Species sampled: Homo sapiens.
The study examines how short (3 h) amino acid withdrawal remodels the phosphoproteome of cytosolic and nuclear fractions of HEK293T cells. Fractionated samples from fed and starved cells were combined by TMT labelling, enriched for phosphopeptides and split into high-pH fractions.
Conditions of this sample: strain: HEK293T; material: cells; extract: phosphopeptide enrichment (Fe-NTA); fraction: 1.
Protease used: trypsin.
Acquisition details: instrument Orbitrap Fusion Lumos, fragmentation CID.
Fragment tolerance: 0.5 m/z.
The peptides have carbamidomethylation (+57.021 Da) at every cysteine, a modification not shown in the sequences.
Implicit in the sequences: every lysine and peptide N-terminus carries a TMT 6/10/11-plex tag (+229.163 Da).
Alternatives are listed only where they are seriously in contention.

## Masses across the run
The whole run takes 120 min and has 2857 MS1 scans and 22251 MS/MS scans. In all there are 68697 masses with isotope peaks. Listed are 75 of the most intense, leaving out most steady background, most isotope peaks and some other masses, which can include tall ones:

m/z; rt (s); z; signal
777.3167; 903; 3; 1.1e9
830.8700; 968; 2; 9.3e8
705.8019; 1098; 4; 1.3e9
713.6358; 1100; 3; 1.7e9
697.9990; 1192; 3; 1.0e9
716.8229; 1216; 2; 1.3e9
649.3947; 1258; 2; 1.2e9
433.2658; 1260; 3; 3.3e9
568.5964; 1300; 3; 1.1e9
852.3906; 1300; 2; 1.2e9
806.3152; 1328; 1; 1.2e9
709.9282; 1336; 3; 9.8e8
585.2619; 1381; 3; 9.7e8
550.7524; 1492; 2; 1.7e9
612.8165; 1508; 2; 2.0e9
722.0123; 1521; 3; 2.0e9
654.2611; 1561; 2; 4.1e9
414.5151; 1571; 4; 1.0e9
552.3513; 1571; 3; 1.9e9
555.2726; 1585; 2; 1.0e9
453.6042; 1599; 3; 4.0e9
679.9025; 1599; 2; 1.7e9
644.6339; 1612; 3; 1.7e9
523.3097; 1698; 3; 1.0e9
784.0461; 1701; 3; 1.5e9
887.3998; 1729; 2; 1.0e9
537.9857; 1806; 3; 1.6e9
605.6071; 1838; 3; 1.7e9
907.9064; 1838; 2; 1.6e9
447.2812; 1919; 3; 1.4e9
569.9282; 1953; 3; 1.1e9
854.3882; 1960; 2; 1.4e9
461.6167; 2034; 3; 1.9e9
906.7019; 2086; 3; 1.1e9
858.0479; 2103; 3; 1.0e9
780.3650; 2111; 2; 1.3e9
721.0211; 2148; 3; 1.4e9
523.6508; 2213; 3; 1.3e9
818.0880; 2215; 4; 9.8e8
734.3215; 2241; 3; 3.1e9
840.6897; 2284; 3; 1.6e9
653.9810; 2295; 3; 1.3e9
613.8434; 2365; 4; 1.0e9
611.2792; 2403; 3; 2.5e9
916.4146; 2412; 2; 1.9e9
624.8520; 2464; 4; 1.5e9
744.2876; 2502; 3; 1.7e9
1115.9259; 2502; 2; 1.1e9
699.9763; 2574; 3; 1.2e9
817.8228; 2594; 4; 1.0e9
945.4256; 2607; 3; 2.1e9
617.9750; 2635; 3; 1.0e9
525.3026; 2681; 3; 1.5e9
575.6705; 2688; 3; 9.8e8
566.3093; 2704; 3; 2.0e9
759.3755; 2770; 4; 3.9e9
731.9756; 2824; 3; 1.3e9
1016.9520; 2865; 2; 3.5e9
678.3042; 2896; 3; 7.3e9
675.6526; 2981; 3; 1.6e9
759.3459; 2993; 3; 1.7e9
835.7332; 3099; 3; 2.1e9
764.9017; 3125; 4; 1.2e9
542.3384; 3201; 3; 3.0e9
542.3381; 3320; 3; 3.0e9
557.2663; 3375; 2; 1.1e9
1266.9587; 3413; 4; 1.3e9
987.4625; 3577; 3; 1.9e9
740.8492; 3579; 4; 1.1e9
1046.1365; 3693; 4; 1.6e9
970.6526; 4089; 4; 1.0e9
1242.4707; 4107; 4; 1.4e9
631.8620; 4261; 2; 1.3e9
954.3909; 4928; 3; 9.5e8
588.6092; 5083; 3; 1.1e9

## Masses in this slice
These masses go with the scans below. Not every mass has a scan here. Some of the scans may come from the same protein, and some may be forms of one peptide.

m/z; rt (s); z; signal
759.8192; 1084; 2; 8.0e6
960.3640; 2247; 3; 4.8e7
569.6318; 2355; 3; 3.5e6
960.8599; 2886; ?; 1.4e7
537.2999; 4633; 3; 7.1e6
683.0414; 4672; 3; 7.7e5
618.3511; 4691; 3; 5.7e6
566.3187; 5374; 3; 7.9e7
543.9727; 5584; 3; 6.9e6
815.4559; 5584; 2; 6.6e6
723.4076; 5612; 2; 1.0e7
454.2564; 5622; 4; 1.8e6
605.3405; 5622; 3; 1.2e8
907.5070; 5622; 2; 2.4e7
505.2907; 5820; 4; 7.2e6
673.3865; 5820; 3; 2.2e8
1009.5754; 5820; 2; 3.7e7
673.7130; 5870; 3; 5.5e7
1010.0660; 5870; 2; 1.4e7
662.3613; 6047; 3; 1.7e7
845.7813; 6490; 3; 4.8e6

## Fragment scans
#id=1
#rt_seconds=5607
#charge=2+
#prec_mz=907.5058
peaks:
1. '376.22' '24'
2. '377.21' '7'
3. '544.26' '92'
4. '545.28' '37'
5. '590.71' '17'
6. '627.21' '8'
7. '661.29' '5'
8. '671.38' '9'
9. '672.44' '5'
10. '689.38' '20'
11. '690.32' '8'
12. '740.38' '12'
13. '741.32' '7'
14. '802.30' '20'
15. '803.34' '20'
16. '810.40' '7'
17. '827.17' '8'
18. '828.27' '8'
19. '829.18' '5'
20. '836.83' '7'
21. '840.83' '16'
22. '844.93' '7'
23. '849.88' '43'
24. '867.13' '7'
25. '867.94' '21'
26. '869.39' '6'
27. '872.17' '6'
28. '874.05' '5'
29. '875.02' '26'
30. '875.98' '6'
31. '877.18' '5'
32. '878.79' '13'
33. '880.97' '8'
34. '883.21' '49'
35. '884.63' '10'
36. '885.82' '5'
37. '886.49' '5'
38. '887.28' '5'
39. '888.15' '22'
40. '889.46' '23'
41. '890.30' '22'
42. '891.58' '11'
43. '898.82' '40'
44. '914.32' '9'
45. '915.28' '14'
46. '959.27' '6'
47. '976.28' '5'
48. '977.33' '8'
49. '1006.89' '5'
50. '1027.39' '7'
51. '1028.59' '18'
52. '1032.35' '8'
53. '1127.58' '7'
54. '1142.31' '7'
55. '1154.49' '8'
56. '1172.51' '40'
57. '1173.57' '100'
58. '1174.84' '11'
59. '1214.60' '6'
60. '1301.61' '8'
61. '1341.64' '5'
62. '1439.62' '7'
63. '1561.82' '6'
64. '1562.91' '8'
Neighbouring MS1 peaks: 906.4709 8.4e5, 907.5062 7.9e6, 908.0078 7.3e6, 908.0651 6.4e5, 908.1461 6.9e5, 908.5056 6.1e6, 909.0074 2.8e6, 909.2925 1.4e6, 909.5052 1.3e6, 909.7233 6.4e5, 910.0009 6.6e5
Peak annotations: y1+ +K 376.22, y3+ +PA 544.26, b5+ 689.38, b6+ +L 802.30, b7+ +S 889.46, y4-H3PO4+ 627.21, b5-H2O+ 671.38, b10-H3PO4+ 1172.51, a5+ 661.29, y5-H3PO4+ or y12-H2O++ 740.38, p-H2O++ 898.82, y1+ isotope 377.21, y3+ isotope 545.28, b5-H2O+ isotope 672.44, b5+ isotope 690.32
Proposed sequence: SVSSVLSSLT[Phospho]PAK
Estimated confidence: high, 95%
From: Metastasis-associated protein MTA1 (MTA1, Q13330)

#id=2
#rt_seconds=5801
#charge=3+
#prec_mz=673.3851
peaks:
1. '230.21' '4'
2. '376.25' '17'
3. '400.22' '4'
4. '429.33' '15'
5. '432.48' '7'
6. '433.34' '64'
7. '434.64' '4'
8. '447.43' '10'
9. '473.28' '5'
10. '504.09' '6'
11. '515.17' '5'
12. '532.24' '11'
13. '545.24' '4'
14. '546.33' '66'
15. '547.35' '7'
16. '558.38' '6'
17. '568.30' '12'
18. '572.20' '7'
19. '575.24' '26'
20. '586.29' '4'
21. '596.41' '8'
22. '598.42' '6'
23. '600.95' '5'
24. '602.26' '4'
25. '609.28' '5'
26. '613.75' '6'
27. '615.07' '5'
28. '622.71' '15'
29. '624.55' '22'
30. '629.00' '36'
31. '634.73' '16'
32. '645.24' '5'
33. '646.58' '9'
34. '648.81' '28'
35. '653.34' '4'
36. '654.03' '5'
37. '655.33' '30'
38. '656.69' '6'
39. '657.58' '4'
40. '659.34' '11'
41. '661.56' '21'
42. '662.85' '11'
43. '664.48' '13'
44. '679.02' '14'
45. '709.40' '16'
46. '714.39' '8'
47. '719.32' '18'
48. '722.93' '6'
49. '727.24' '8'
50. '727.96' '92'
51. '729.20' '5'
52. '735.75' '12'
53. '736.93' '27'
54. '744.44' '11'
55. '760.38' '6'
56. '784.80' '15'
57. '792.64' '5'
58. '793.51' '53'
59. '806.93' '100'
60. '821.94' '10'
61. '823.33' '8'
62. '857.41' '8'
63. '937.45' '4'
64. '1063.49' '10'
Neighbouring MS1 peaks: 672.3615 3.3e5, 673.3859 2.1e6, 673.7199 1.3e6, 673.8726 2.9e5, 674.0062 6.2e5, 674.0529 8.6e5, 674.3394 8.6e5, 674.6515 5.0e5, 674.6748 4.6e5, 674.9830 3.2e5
Peak annotations: y1+ +K 376.25, y2+ +G 433.34, y3+ +L 546.33, y4+ +I 659.34, y5+ +T 760.38, y6+ +P 857.41, y6++ 429.33, y9++ +NGS[Phospho] 598.42, y10++ +N 655.33, b2+ +VA 400.22, b4+ +PV 596.41, b5+ +I 709.40, b6+ +N 823.33, b7+ +N 937.45, b12++ 736.93, b13++ +L 793.51, b14++ +G 821.94, y11-H3PO4++ 662.85, b9-H2O++ 572.20, b12-H2O++ 727.96, b13-H3PO4++ 744.44, b9-H3PO4++ or y8-H2O++ 532.24, y8-H2O+ or b9-H3PO4+ 1063.49, y3+ isotope 547.35
Proposed sequence: VAPVINNGS[Phospho]PTILGK
Estimated confidence: very high, 99%
From: Metastasis-associated protein MTA1 (MTA1, Q13330)

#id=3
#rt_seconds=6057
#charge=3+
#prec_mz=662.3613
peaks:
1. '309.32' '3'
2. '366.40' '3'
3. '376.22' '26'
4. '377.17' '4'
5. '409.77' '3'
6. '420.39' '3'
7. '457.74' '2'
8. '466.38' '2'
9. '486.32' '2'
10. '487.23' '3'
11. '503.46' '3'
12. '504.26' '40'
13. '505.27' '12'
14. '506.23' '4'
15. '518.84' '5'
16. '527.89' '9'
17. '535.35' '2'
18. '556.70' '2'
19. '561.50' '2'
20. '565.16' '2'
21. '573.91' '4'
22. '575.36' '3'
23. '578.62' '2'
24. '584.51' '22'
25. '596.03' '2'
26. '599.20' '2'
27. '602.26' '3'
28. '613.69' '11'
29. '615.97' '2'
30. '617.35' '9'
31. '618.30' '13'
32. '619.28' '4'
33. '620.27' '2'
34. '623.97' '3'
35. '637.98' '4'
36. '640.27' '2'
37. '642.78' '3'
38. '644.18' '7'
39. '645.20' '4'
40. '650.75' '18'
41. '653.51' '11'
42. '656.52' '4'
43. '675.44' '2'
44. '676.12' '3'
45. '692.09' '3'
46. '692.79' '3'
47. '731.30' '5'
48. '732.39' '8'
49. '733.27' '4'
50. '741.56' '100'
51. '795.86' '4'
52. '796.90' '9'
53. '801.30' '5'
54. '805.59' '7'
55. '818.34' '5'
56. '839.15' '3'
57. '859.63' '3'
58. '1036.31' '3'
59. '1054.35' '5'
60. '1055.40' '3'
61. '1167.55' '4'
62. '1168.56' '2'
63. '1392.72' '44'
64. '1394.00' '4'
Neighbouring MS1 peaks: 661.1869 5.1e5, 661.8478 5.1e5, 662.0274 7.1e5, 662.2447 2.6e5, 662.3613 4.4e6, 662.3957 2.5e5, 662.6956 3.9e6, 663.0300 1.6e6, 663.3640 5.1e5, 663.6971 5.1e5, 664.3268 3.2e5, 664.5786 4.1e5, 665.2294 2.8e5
Peak annotations: y1+ +K 376.22, y2+ +Q 504.26, y3+ +L 617.35, y4+ +N 731.30, y5+ +S 818.34, y5++ 409.77, y6++ +L 466.38, y8++ +SQ 573.91, b7+ 1054.35, b7++ 527.89, b8+ +L 1167.55, b8++ 584.51, b11++ +SNL 741.56, y2-H2O+ 486.32, y2-NH3+ 487.23, b8-H3PO4++ 535.35, b11-H2O++ 732.39, y1+ isotope 377.17, y2+ isotope 505.27, b7+ isotope 1055.40, b8+ isotope 1168.56
Proposed sequence: IES[Phospho]LSSQLSNLQK
Estimated confidence: low, 50%
Other contenders: IESLS[Phospho]SQLSNLQK (low, 40%); IESLSS[Phospho]QLSNLQK (very low, 5%)
From: Lamin-B1 (LMNB1, P20700)

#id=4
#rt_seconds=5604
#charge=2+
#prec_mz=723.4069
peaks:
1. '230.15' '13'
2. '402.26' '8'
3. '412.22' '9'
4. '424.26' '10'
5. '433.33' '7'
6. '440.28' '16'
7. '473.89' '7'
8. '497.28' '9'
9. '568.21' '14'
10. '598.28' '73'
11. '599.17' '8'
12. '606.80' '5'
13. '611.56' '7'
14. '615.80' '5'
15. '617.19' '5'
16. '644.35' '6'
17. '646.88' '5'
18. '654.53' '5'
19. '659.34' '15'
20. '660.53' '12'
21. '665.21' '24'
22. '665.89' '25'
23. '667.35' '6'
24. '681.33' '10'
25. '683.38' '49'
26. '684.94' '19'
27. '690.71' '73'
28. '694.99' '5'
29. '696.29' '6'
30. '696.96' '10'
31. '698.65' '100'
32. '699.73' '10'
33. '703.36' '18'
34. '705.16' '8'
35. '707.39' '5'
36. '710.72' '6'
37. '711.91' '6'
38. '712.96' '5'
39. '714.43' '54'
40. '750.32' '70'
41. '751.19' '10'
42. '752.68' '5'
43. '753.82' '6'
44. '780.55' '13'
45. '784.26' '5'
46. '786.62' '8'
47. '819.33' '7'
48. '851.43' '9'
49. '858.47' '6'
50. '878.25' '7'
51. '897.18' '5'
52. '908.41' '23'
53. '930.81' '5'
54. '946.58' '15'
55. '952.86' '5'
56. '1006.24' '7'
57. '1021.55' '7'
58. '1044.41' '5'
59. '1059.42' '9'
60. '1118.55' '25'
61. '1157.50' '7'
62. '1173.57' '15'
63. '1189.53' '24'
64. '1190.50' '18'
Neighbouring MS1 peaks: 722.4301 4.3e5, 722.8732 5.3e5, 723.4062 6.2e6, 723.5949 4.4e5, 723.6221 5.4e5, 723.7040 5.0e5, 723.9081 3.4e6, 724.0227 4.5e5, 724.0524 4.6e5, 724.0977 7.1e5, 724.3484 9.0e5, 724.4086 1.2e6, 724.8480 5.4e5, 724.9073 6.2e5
Peak annotations: y3+ +LNR 402.26, y5+ +PV 598.28, y7+ +IS[Phospho] 878.25, b2+ +PL 440.28, b3+ +G 497.28, b4+ +A 568.21, b5+ +I 681.33, b8+ +S[Phospho]PV 1044.41, b9+ +L 1157.50, y6-H3PO4+ 667.35, y7-H3PO4+ 780.55, y8-H3PO4+ 851.43, y9-H3PO4+ 908.41, y10-H3PO4+ 1021.55, b6-H3PO4+ 750.32, b8-H3PO4+ 946.58, b9-H3PO4+ 1059.42, b10-H3PO4+ 1173.57, a2+ 412.22, p-H2O++ 714.43, y5+ isotope 599.17, b6-H3PO4+ isotope 751.19
Proposed sequence: PLGAIS[Phospho]PVLNR
Estimated confidence: very high, 99%
From: PDZ domain-containing protein 8 (PDZD8, Q8NEN9)

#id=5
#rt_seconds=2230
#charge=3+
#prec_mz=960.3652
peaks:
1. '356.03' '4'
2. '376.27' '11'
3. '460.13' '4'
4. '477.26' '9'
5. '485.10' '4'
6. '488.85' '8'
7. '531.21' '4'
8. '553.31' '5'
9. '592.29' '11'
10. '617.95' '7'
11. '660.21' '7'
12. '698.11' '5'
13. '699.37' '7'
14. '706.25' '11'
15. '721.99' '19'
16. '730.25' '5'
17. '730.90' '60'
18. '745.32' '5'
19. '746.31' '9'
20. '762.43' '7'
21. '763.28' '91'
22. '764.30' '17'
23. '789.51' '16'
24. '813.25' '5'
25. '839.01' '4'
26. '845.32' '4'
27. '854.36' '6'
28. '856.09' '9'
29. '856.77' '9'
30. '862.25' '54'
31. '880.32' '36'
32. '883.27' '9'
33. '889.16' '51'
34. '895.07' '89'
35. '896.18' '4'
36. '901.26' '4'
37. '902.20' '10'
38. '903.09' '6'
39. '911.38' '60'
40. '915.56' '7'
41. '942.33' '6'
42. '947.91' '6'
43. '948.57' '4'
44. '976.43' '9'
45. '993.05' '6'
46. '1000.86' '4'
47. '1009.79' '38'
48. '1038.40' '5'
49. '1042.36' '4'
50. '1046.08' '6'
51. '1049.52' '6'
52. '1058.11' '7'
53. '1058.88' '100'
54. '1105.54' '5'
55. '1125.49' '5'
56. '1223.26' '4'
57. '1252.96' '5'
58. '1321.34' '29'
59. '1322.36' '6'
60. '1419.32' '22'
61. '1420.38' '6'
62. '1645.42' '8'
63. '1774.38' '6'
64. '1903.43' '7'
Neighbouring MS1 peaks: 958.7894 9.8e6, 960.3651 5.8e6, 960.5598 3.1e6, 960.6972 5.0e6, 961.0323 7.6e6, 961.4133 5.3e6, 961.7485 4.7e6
Peak annotations: y1+ +K 376.27, y2+ +T 477.26, y3+ +D 592.29, y4+ +N 706.25, y5+ +G 763.28, y6+ +V 862.25, y7+ +N 976.43, y7++ 488.85, y8+ +E 1105.54, y8++ 553.31, y9++ +E 617.95, y11++ +PE 730.90, y15++ 1046.08, b2+ +DD 460.13, b3+ +A 531.21, b4+ +E 660.21, b9+ 1419.32, b11+ +PE 1645.42, b12+ +E 1774.38, b13+ +E 1903.43, b15++ +NV 1058.88, y5-H2O+ 745.32, y5-NH3+ 746.31, y6-NH3+ 845.32, y11-H2O++ 721.99, b9-H3PO4+ 1321.34, b12-H3PO4++ 839.01, b16-H3PO4++ 1038.40, b14++ or b15-H3PO4++ 1009.79, y5+ isotope 764.30, b9-H3PO4+ isotope 1322.36, b9+ isotope 1420.38
Proposed sequence: DDAEES[Phospho]S[Phospho]S[Phospho]EPEEENVGNDTK
Estimated confidence: very high, 98%
From: Nucleolar GTP-binding protein 2 (GNL2, Q13823)

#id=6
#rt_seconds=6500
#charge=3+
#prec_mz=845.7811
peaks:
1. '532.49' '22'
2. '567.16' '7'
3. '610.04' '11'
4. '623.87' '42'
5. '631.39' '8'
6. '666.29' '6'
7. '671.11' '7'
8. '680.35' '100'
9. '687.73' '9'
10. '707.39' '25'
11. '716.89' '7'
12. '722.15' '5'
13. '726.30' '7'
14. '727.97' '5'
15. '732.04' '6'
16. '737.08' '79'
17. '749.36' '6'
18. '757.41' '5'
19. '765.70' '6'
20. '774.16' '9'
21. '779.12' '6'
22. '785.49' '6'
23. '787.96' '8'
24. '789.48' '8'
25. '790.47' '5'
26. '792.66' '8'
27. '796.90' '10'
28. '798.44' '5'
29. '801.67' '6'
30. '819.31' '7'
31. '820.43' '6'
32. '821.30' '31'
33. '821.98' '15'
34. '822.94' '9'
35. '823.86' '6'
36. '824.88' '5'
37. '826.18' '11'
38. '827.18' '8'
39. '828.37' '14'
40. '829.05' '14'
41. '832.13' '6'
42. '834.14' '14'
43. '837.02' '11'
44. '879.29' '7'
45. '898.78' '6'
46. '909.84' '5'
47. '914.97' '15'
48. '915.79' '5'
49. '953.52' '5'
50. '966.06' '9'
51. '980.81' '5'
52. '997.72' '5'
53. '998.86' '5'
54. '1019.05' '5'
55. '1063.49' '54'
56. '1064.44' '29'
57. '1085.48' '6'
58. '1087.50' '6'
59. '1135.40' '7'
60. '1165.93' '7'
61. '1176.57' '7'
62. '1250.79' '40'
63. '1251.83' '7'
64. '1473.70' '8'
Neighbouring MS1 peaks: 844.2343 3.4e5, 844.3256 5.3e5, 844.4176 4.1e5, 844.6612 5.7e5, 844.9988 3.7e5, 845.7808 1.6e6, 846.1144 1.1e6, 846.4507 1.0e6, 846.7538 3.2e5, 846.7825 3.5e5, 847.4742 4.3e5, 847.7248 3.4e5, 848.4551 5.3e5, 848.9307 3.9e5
Peak annotations: y4+ 707.39, y5+ +D 821.98, y6+ +G 879.29, y7+ +S 966.06, y8+ +P 1063.49, y8++ 532.49, y9+ +L 1176.57, y13++ 765.70, b9++ 567.16, b10++ +L 623.87, b11++ +L 680.35, b12++ +L 737.08, b14++ +PS 829.05, b16++ +GD 914.97, b11-H3PO4++ 631.39, b12-H3PO4++ 687.73, y3+ or b4+ 610.04, y5+ isotope 822.94, y8+ isotope 1064.44
Proposed sequence: GSVHS[Phospho]LDAGLLLPSGDPFSK
Estimated confidence: low, 60%
Other contenders: GS[Phospho]VHSLDAGLLLPSGDPFSK (low, 40%)
From: Rab GTPase-binding effector protein 1 (RABEP1, Q15276)

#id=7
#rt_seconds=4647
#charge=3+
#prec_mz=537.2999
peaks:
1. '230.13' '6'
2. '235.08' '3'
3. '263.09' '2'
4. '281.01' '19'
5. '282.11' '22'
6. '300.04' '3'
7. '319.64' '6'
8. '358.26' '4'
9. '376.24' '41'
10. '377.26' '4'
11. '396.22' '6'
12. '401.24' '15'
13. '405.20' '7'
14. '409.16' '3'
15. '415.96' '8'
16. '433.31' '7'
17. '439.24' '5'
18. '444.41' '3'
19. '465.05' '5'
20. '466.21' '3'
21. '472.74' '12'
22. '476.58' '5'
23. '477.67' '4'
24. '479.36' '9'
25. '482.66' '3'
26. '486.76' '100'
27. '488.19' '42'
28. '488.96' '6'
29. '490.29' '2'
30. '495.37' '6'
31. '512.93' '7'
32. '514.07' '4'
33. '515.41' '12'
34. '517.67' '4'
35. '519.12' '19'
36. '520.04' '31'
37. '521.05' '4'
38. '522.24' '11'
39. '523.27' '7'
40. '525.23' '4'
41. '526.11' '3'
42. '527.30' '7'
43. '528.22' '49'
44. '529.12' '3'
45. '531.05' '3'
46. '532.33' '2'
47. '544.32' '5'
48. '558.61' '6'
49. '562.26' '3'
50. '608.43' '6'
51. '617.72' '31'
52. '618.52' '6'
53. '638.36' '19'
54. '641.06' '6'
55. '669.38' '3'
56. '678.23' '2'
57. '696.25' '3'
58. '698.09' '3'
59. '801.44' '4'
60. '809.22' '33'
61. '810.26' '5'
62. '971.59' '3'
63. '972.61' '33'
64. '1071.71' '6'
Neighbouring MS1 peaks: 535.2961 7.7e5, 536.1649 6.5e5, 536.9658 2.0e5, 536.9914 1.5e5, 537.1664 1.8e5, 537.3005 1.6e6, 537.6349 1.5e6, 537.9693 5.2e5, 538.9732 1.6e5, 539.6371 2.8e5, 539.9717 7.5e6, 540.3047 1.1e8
Peak annotations: y1+ +K 376.24, y3+ +VY 638.36, y4+ +Y 801.44, y4++ 401.24, b4+ 696.25, b5+ +I 809.22, b5++ 405.20, b6+ +Y 972.61, b6++ 486.76, b7+ +V 1071.71, b8++ +Y 617.72, y1-H2O+ 358.26, y2-NH3+ 522.24, y1+ isotope 377.26, b5+ isotope 810.26
Proposed sequence: ESYSIYVYK
Estimated confidence: moderate, 75%
Other contenders: another sequence or form (very low, 25%)
From: Histone H2B type 3-B (H2BC26, Q8N257) (or a close relative), if the peptide is right

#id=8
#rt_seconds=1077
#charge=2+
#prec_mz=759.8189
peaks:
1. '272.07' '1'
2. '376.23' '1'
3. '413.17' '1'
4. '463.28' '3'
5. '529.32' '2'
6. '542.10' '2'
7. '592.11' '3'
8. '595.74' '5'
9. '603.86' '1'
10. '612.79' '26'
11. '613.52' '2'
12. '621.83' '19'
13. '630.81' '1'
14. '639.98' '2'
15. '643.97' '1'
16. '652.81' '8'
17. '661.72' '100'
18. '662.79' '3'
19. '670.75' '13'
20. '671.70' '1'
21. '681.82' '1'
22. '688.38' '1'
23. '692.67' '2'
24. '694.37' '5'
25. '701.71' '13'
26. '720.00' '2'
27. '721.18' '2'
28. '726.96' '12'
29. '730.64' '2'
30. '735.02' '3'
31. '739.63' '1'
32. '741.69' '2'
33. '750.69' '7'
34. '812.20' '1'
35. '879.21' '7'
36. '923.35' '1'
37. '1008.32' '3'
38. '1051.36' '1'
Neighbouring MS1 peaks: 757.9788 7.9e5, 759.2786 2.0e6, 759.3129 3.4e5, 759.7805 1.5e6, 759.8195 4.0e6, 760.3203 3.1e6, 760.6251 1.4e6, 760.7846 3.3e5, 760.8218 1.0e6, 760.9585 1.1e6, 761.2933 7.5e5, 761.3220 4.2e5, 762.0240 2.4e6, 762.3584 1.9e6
Peak annotations: none
Proposed sequence: no confident match

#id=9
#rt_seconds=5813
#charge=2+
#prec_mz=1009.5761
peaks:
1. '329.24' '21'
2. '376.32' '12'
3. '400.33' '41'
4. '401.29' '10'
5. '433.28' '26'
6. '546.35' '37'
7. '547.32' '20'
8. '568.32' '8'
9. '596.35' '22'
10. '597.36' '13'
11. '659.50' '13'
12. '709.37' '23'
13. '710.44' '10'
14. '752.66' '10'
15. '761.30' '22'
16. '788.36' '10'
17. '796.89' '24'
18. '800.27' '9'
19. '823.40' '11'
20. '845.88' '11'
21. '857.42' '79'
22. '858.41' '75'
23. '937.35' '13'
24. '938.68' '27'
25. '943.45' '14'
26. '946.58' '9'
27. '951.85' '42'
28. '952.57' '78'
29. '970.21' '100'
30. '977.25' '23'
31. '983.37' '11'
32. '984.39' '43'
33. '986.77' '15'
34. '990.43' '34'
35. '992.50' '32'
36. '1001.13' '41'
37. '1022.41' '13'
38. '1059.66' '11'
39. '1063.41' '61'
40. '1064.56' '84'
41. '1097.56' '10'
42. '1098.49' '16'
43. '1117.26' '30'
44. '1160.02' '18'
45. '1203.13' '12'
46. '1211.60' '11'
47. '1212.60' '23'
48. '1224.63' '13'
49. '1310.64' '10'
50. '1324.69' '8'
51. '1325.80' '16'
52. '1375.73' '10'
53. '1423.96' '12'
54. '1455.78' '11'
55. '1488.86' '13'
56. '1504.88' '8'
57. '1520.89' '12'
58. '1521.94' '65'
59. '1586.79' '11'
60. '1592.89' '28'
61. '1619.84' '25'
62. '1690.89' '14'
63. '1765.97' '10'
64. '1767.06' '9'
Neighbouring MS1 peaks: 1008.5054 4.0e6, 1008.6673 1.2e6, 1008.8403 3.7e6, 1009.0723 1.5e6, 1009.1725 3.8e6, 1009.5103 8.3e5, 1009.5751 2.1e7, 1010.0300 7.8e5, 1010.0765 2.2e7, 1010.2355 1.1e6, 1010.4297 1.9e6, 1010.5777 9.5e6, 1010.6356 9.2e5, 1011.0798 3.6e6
Same neutral mass as scan 2, at another charge and at about the same time. Shared peaks include that scan's b5+, b6+, b7+, y1+, y2+, y3+, y4+ and y6+.
Peak annotations: y1+ +K 376.32, y2+ +G 433.28, y3+ +L 546.35, y4+ +I 659.50, y6+ +PT 857.42, y12+ 1521.94, b1+ +V 329.24, b2+ +A 400.33, b4+ +PV 596.35, b5+ +I 709.37, b6+ +N 823.40, b7+ +N 937.35, y8-NH3+ 1064.56, y9-H3PO4+ 1097.56, y10-H3PO4+ 1211.60, y11-H3PO4+ 1324.69, y12-H3PO4+ 1423.96, y13-H3PO4+ 1520.89, b9-H3PO4+ 1063.41, b12-NH3+ 1455.78, a4+ 568.32, y12++ or y13-H3PO4++ 761.30, b2+ isotope 401.29, b5+ isotope 710.44
Proposed sequence: VAPVINNGS[Phospho]PTILGK
Estimated confidence: very high, 99%
From: Metastasis-associated protein MTA1 (MTA1, Q13330)

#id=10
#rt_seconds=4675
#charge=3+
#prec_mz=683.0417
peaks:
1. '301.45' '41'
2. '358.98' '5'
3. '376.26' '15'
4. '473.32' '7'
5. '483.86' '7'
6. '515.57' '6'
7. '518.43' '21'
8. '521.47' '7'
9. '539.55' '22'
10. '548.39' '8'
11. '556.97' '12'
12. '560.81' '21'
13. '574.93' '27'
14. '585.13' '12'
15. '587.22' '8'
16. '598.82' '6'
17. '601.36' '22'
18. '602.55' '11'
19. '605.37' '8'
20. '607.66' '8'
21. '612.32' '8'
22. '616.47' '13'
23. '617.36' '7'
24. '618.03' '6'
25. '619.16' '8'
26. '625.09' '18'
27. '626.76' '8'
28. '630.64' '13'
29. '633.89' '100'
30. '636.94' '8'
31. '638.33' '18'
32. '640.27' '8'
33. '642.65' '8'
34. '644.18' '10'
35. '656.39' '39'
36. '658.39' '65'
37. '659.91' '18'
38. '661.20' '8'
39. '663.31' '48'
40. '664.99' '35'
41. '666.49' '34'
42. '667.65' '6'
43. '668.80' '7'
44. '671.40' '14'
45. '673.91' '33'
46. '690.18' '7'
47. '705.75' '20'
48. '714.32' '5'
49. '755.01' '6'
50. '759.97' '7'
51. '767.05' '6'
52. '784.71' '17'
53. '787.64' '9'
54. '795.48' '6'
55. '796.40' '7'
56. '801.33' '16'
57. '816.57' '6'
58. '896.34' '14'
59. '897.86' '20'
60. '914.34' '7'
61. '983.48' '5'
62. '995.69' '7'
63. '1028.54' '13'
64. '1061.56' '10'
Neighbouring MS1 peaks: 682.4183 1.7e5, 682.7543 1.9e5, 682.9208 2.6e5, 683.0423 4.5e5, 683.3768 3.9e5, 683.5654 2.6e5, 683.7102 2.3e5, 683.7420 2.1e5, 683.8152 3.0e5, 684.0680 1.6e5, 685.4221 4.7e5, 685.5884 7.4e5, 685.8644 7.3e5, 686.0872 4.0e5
Peak annotations: y1+ +K 376.26, y2+ +Y 539.55, y3+ +V 638.33, y4+ +Y 801.33, y5+ +I 914.34, y8++ +SYS[Phospho] 666.49, b1+ +K 587.22, b4++ +ESY 483.86, b8++ 755.01, y6-H3PO4+ 983.48, b5-H3PO4++ 518.43, b6-H3PO4++ 574.93, b7-H3PO4++ 656.39, b9-H3PO4++ 787.64, b7++ or b8-H3PO4++ 705.75
Proposed sequence: KESYS[Phospho]IYVYK
Estimated confidence: high, 95%
From: Histone H2B type 3-B (H2BC26, Q8N257) (or a close relative)

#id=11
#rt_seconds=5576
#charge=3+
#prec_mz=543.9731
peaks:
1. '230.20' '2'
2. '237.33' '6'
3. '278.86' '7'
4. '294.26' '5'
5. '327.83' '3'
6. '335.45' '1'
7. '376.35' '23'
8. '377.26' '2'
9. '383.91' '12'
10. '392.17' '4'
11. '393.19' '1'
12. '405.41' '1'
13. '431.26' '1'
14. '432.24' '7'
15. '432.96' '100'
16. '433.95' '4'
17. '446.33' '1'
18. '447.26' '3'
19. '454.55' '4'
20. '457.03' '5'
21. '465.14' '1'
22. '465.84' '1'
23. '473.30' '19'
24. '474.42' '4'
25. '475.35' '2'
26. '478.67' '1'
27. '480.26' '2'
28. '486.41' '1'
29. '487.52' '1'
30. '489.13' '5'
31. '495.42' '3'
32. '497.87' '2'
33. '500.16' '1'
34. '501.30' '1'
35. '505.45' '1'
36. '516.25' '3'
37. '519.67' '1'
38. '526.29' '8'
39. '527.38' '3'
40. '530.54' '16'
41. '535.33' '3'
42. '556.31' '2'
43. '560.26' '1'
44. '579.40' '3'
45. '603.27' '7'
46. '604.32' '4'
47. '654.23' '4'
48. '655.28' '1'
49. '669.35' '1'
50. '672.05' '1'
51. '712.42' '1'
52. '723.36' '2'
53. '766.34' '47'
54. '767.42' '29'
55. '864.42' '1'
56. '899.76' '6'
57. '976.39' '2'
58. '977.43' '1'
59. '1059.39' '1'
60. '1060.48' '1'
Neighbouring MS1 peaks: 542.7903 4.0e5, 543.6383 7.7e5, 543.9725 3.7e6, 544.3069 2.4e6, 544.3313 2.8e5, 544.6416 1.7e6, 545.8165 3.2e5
Peak annotations: y1+ +K 376.35, y2+ +P 473.30, y2++ 237.33, y3+ +T[Phospho] 654.23, y3++ 327.83, y5++ +PL 432.96, b3+ +YPI 603.27, b4+ +Y 766.34, b5++ +P 432.24, y3-H3PO4+ 556.31, y3-H3PO4++ 278.86, y4-H3PO4+ 669.35, b7-H3PO4++ 530.54, b4++ or y5-H3PO4++ 383.91, y1+ isotope 377.26, y2+ isotope 474.42, b3+ isotope 604.32, y3+ isotope 655.28
Proposed sequence: YPIYPLT[Phospho]PK
Estimated confidence: very high, 99%
From: DNA polymerase zeta catalytic subunit (REV3L, O60673)

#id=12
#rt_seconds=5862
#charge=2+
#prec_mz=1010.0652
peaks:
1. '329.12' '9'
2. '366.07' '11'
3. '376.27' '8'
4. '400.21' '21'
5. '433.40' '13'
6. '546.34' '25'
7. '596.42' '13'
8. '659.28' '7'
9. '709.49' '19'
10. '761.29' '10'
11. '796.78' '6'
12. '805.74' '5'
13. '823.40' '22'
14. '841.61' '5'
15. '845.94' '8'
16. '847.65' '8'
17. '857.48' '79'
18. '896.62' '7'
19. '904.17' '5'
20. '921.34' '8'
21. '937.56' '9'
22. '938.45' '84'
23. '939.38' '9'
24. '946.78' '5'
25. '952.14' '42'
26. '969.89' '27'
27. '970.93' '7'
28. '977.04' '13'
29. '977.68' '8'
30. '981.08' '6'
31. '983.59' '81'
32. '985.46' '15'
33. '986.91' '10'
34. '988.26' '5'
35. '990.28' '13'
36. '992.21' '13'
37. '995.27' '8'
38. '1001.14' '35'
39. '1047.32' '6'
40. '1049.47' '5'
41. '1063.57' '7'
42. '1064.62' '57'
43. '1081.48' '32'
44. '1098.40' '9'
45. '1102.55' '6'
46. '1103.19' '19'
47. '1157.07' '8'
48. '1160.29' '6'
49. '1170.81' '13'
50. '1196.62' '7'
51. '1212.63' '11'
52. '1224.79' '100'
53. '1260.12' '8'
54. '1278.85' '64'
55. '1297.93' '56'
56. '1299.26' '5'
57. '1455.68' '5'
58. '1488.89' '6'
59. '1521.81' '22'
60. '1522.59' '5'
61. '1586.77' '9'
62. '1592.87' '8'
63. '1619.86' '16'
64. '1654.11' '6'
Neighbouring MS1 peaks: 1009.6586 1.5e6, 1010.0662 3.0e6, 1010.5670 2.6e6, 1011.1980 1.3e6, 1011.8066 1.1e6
Compared with scan 9, this peptide measures about 0.98 Da heavier. Recurring here: that scan's b2+, b4+, b5+, b6+, y1+, y2+, y3+ and y4+.
Peak annotations: y1+ +K 376.27, y2+ +G 433.40, y3+ +L 546.34, y4+ +I 659.28, y6+ +PT[Phospho] 937.56, y8+ +GS 1081.48, y9+ +N[Deamidated] 1196.62, y13+ 1619.86, y14++ +A 845.94, b1+ +V 329.12, b2+ +A 400.21, b4+ +PV 596.42, b5+ +I 709.49, b6+ +N 823.40, b7+ +N[Deamidated] 938.45, b13+ 1586.77, y8-H3PO4+ 983.59, y8-H2O+ 1063.57, y9-H3PO4+ 1098.40, y10-H3PO4+ 1212.63, y13-H3PO4+ 1521.81, y14-H3PO4+ 1592.87, b7-NH3+ 921.34, b8-H2O+ 977.68, b12-H2O+ 1455.68, b13-H3PO4+ 1488.89, b9-H2O+ or y8-NH3+ 1064.62, p-H2O++ 1001.14, b7+ isotope 939.38
Proposed sequence: VAPVINN[Deamidated]GSPT[Phospho]ILGK
Estimated confidence: high, 90%
From: Metastasis-associated protein MTA1 (MTA1, Q13330)

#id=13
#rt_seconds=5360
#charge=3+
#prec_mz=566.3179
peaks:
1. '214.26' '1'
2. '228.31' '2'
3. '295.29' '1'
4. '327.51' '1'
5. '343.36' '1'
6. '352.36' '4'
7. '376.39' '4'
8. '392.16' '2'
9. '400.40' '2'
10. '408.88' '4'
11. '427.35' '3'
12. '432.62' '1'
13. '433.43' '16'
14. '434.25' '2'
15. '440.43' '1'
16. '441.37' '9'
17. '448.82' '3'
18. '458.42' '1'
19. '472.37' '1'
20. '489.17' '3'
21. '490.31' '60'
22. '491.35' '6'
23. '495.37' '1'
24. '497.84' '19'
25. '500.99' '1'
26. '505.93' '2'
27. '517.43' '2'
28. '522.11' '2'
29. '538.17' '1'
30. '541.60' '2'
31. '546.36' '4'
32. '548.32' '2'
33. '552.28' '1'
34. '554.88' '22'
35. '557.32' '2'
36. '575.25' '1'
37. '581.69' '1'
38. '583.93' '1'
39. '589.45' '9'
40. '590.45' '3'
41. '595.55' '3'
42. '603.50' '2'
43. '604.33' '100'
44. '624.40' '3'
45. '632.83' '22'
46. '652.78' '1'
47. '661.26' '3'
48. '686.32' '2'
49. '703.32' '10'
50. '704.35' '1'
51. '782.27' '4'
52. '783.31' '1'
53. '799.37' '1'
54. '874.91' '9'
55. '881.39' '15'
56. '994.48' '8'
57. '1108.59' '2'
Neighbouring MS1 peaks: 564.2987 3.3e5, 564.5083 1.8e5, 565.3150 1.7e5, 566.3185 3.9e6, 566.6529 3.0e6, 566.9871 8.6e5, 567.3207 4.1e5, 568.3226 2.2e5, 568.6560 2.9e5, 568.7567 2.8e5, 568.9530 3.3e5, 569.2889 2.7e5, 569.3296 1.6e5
Peak annotations: y1+ +K 376.39, y2+ +G 433.43, y3+ +G 490.31, y4+ +V 589.45, y5+ +N 703.32, y5++ 352.36, y6++ +L 408.88, b5+ 782.27, b6+ +V 881.39, b6++ 441.37, b7+ +L 994.48, b7++ 497.84, b8+ +N 1108.59, b8++ 554.88, b9++ +V 604.33, b10++ +G 632.83, b11++ +G 661.26, y5-NH3+ 686.32, b7-H3PO4++ 448.82, y2+ isotope 434.25, y3+ isotope 491.35, y4+ isotope 590.45, y5+ isotope 704.35
Proposed sequence: AS[Phospho]SLNVLNVGGK
Estimated confidence: low, 50%
Other contenders: ASS[Phospho]LNVLNVGGK (low, 50%)
From: Isoform J of Kinesin light chain 1 (KLC1, Q07866-4) (or a close relative)

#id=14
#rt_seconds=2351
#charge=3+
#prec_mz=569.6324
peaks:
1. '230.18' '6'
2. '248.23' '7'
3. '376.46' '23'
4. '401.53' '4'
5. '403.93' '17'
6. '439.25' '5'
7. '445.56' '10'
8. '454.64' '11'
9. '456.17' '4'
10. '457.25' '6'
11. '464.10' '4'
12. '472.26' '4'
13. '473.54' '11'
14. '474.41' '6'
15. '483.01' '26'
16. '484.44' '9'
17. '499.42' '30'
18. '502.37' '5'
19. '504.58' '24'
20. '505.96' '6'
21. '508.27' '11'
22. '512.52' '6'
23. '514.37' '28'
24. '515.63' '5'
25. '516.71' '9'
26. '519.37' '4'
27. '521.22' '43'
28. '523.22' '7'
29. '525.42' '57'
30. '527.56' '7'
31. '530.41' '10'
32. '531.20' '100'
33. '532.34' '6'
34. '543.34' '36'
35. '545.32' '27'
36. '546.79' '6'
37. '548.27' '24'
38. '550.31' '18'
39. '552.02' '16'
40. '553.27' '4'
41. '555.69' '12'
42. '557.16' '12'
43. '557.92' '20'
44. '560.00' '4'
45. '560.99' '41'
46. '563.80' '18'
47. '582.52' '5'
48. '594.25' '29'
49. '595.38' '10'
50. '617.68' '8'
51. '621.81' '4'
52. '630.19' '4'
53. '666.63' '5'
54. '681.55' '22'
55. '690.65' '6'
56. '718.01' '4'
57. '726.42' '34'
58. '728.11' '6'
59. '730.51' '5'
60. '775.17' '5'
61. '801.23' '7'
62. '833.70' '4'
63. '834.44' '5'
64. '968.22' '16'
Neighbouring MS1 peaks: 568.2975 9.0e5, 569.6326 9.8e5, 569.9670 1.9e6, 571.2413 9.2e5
Peak annotations: y1+ +K 376.46, y3+ +SS 550.31, y8++ 557.16, b2+ +QV 457.25, b3+ +H 594.25, b5++ +PD 403.93, y8-H3PO4++ 508.27, y8-H2O++ 548.27, b2-H2O+ 439.25, b6-H3PO4++ 445.56, b8-H3PO4++ 530.41, p-H2O+++ 563.80, b3+ isotope 595.38
Proposed sequence: QVHPDT[Phospho]GISSK
Estimated confidence: low, 50%
Other contenders: QVHPDTGISS[Phospho]K (low, 40%); QVHPDTGIS[Phospho]SK (very low, 5%)
From: Histone H2B type 3-B (H2BC26, Q8N257) (or a close relative)

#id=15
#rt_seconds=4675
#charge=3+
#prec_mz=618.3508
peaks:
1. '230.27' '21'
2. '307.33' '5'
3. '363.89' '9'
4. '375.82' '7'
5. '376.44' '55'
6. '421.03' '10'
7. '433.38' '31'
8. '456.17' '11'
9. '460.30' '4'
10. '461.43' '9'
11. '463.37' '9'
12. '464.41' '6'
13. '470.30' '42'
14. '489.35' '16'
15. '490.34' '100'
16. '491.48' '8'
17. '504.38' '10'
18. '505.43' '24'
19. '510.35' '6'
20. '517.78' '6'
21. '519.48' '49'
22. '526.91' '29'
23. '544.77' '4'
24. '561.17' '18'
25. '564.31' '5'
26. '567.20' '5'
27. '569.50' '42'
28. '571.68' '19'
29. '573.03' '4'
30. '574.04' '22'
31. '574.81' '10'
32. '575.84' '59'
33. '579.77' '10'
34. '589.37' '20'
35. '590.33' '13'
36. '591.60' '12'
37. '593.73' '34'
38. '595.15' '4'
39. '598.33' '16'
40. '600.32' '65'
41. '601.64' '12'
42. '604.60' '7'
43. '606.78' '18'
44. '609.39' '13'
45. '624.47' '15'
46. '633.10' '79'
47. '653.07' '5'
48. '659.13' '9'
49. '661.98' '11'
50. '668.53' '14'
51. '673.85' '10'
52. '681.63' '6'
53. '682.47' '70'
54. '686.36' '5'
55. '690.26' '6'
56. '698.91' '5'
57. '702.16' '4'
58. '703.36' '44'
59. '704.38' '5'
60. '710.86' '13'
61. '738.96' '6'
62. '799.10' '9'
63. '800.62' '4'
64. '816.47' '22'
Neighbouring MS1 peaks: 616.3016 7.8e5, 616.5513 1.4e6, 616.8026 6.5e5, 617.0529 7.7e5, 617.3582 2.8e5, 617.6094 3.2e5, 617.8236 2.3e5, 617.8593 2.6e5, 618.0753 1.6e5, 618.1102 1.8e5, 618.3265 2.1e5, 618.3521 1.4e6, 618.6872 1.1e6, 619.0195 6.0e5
Peak annotations: y1+ +K 376.44, y2+ +G 433.38, y3+ +G 490.34, y4+ +V 589.37, y5+ +N 703.36, y6+ +L 816.47, y11++ 698.91, b7++ 519.48, b8++ +L 575.84, b9++ +N 633.10, b10++ +V 682.47, b11++ +G 710.86, y5-NH3+ 686.36, b4-H3PO4++ 307.33, b5-H3PO4++ 363.89, b6-H3PO4++ 421.03, b8-H3PO4++ 526.91, b11-H3PO4++ 661.98, y3+ isotope 491.48, y5+ isotope 704.38
Proposed sequence: RASS[Phospho]LNVLNVGGK
Estimated confidence: moderate, 70%
Other contenders: RAS[Phospho]SLNVLNVGGK (very low, 30%)
From: Isoform J of Kinesin light chain 1 (KLC1, Q07866-4) (or a close relative)

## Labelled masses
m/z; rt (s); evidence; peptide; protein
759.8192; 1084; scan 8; unknown; -
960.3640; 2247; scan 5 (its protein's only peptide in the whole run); DDAEES[Phospho]S[Phospho]S[Phospho]EPEEENVGNDTK; GNL2 (rests on one peptide)
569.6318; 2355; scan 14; QVHPDT[Phospho]GISSK (site uncertain); H2BC26 (or a close relative)
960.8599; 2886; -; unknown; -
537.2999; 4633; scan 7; ESYSIYVYK (uncertain); H2BC26 (or a close relative), if the peptide is right
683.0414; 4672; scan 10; KESYS[Phospho]IYVYK; H2BC26 (or a close relative)
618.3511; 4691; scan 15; RASS[Phospho]LNVLNVGGK (site uncertain); KLC1 (or a close relative)
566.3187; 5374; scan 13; AS[Phospho]SLNVLNVGGK (site uncertain); KLC1 (or a close relative)
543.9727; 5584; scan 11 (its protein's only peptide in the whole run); YPIYPLT[Phospho]PK; REV3L (rests on one peptide)
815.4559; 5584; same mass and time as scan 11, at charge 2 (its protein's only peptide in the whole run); YPIYPLT[Phospho]PK; REV3L (rests on one peptide)
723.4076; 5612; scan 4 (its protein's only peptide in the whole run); PLGAIS[Phospho]PVLNR; PDZD8 (rests on one peptide)
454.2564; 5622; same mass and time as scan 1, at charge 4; SVSSVLSSLT[Phospho]PAK; MTA1
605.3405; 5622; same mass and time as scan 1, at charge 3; SVSSVLSSLT[Phospho]PAK; MTA1
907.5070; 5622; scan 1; SVSSVLSSLT[Phospho]PAK; MTA1
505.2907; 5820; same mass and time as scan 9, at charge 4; VAPVINNGS[Phospho]PTILGK; MTA1
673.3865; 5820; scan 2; VAPVINNGS[Phospho]PTILGK; MTA1
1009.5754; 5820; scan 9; VAPVINNGS[Phospho]PTILGK; MTA1
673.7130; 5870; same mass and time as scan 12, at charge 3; VAPVINN[Deamidated]GSPT[Phospho]ILGK; MTA1
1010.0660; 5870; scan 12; VAPVINN[Deamidated]GSPT[Phospho]ILGK; MTA1
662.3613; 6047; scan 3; IES[Phospho]LSSQLSNLQK (site uncertain); LMNB1
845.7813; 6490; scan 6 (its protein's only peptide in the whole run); GSVHS[Phospho]LDAGLLLPSGDPFSK (site uncertain); RABEP1 (rests on one peptide)

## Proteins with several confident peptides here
- Scans 1, 2, 9 and 12: 2 peptides of Metastasis-associated protein MTA1 (MTA1, Q13330). These scans cover residues 555-582 of its 715 residues.
- Scans 10 and 14: 2 peptides of Histone H2B type 3-B (H2BC26, Q8N257). These scans cover residues 35-44 and 48-58 of its 126 residues. Each could also come from a close relative. Scan 7 may belong here too.
- Scans 13 and 15: 2 peptides of Isoform J of Kinesin light chain 1 (KLC1, Q07866-4). These scans cover residues 597-609 of its 637 residues. Each could also come from a close relative.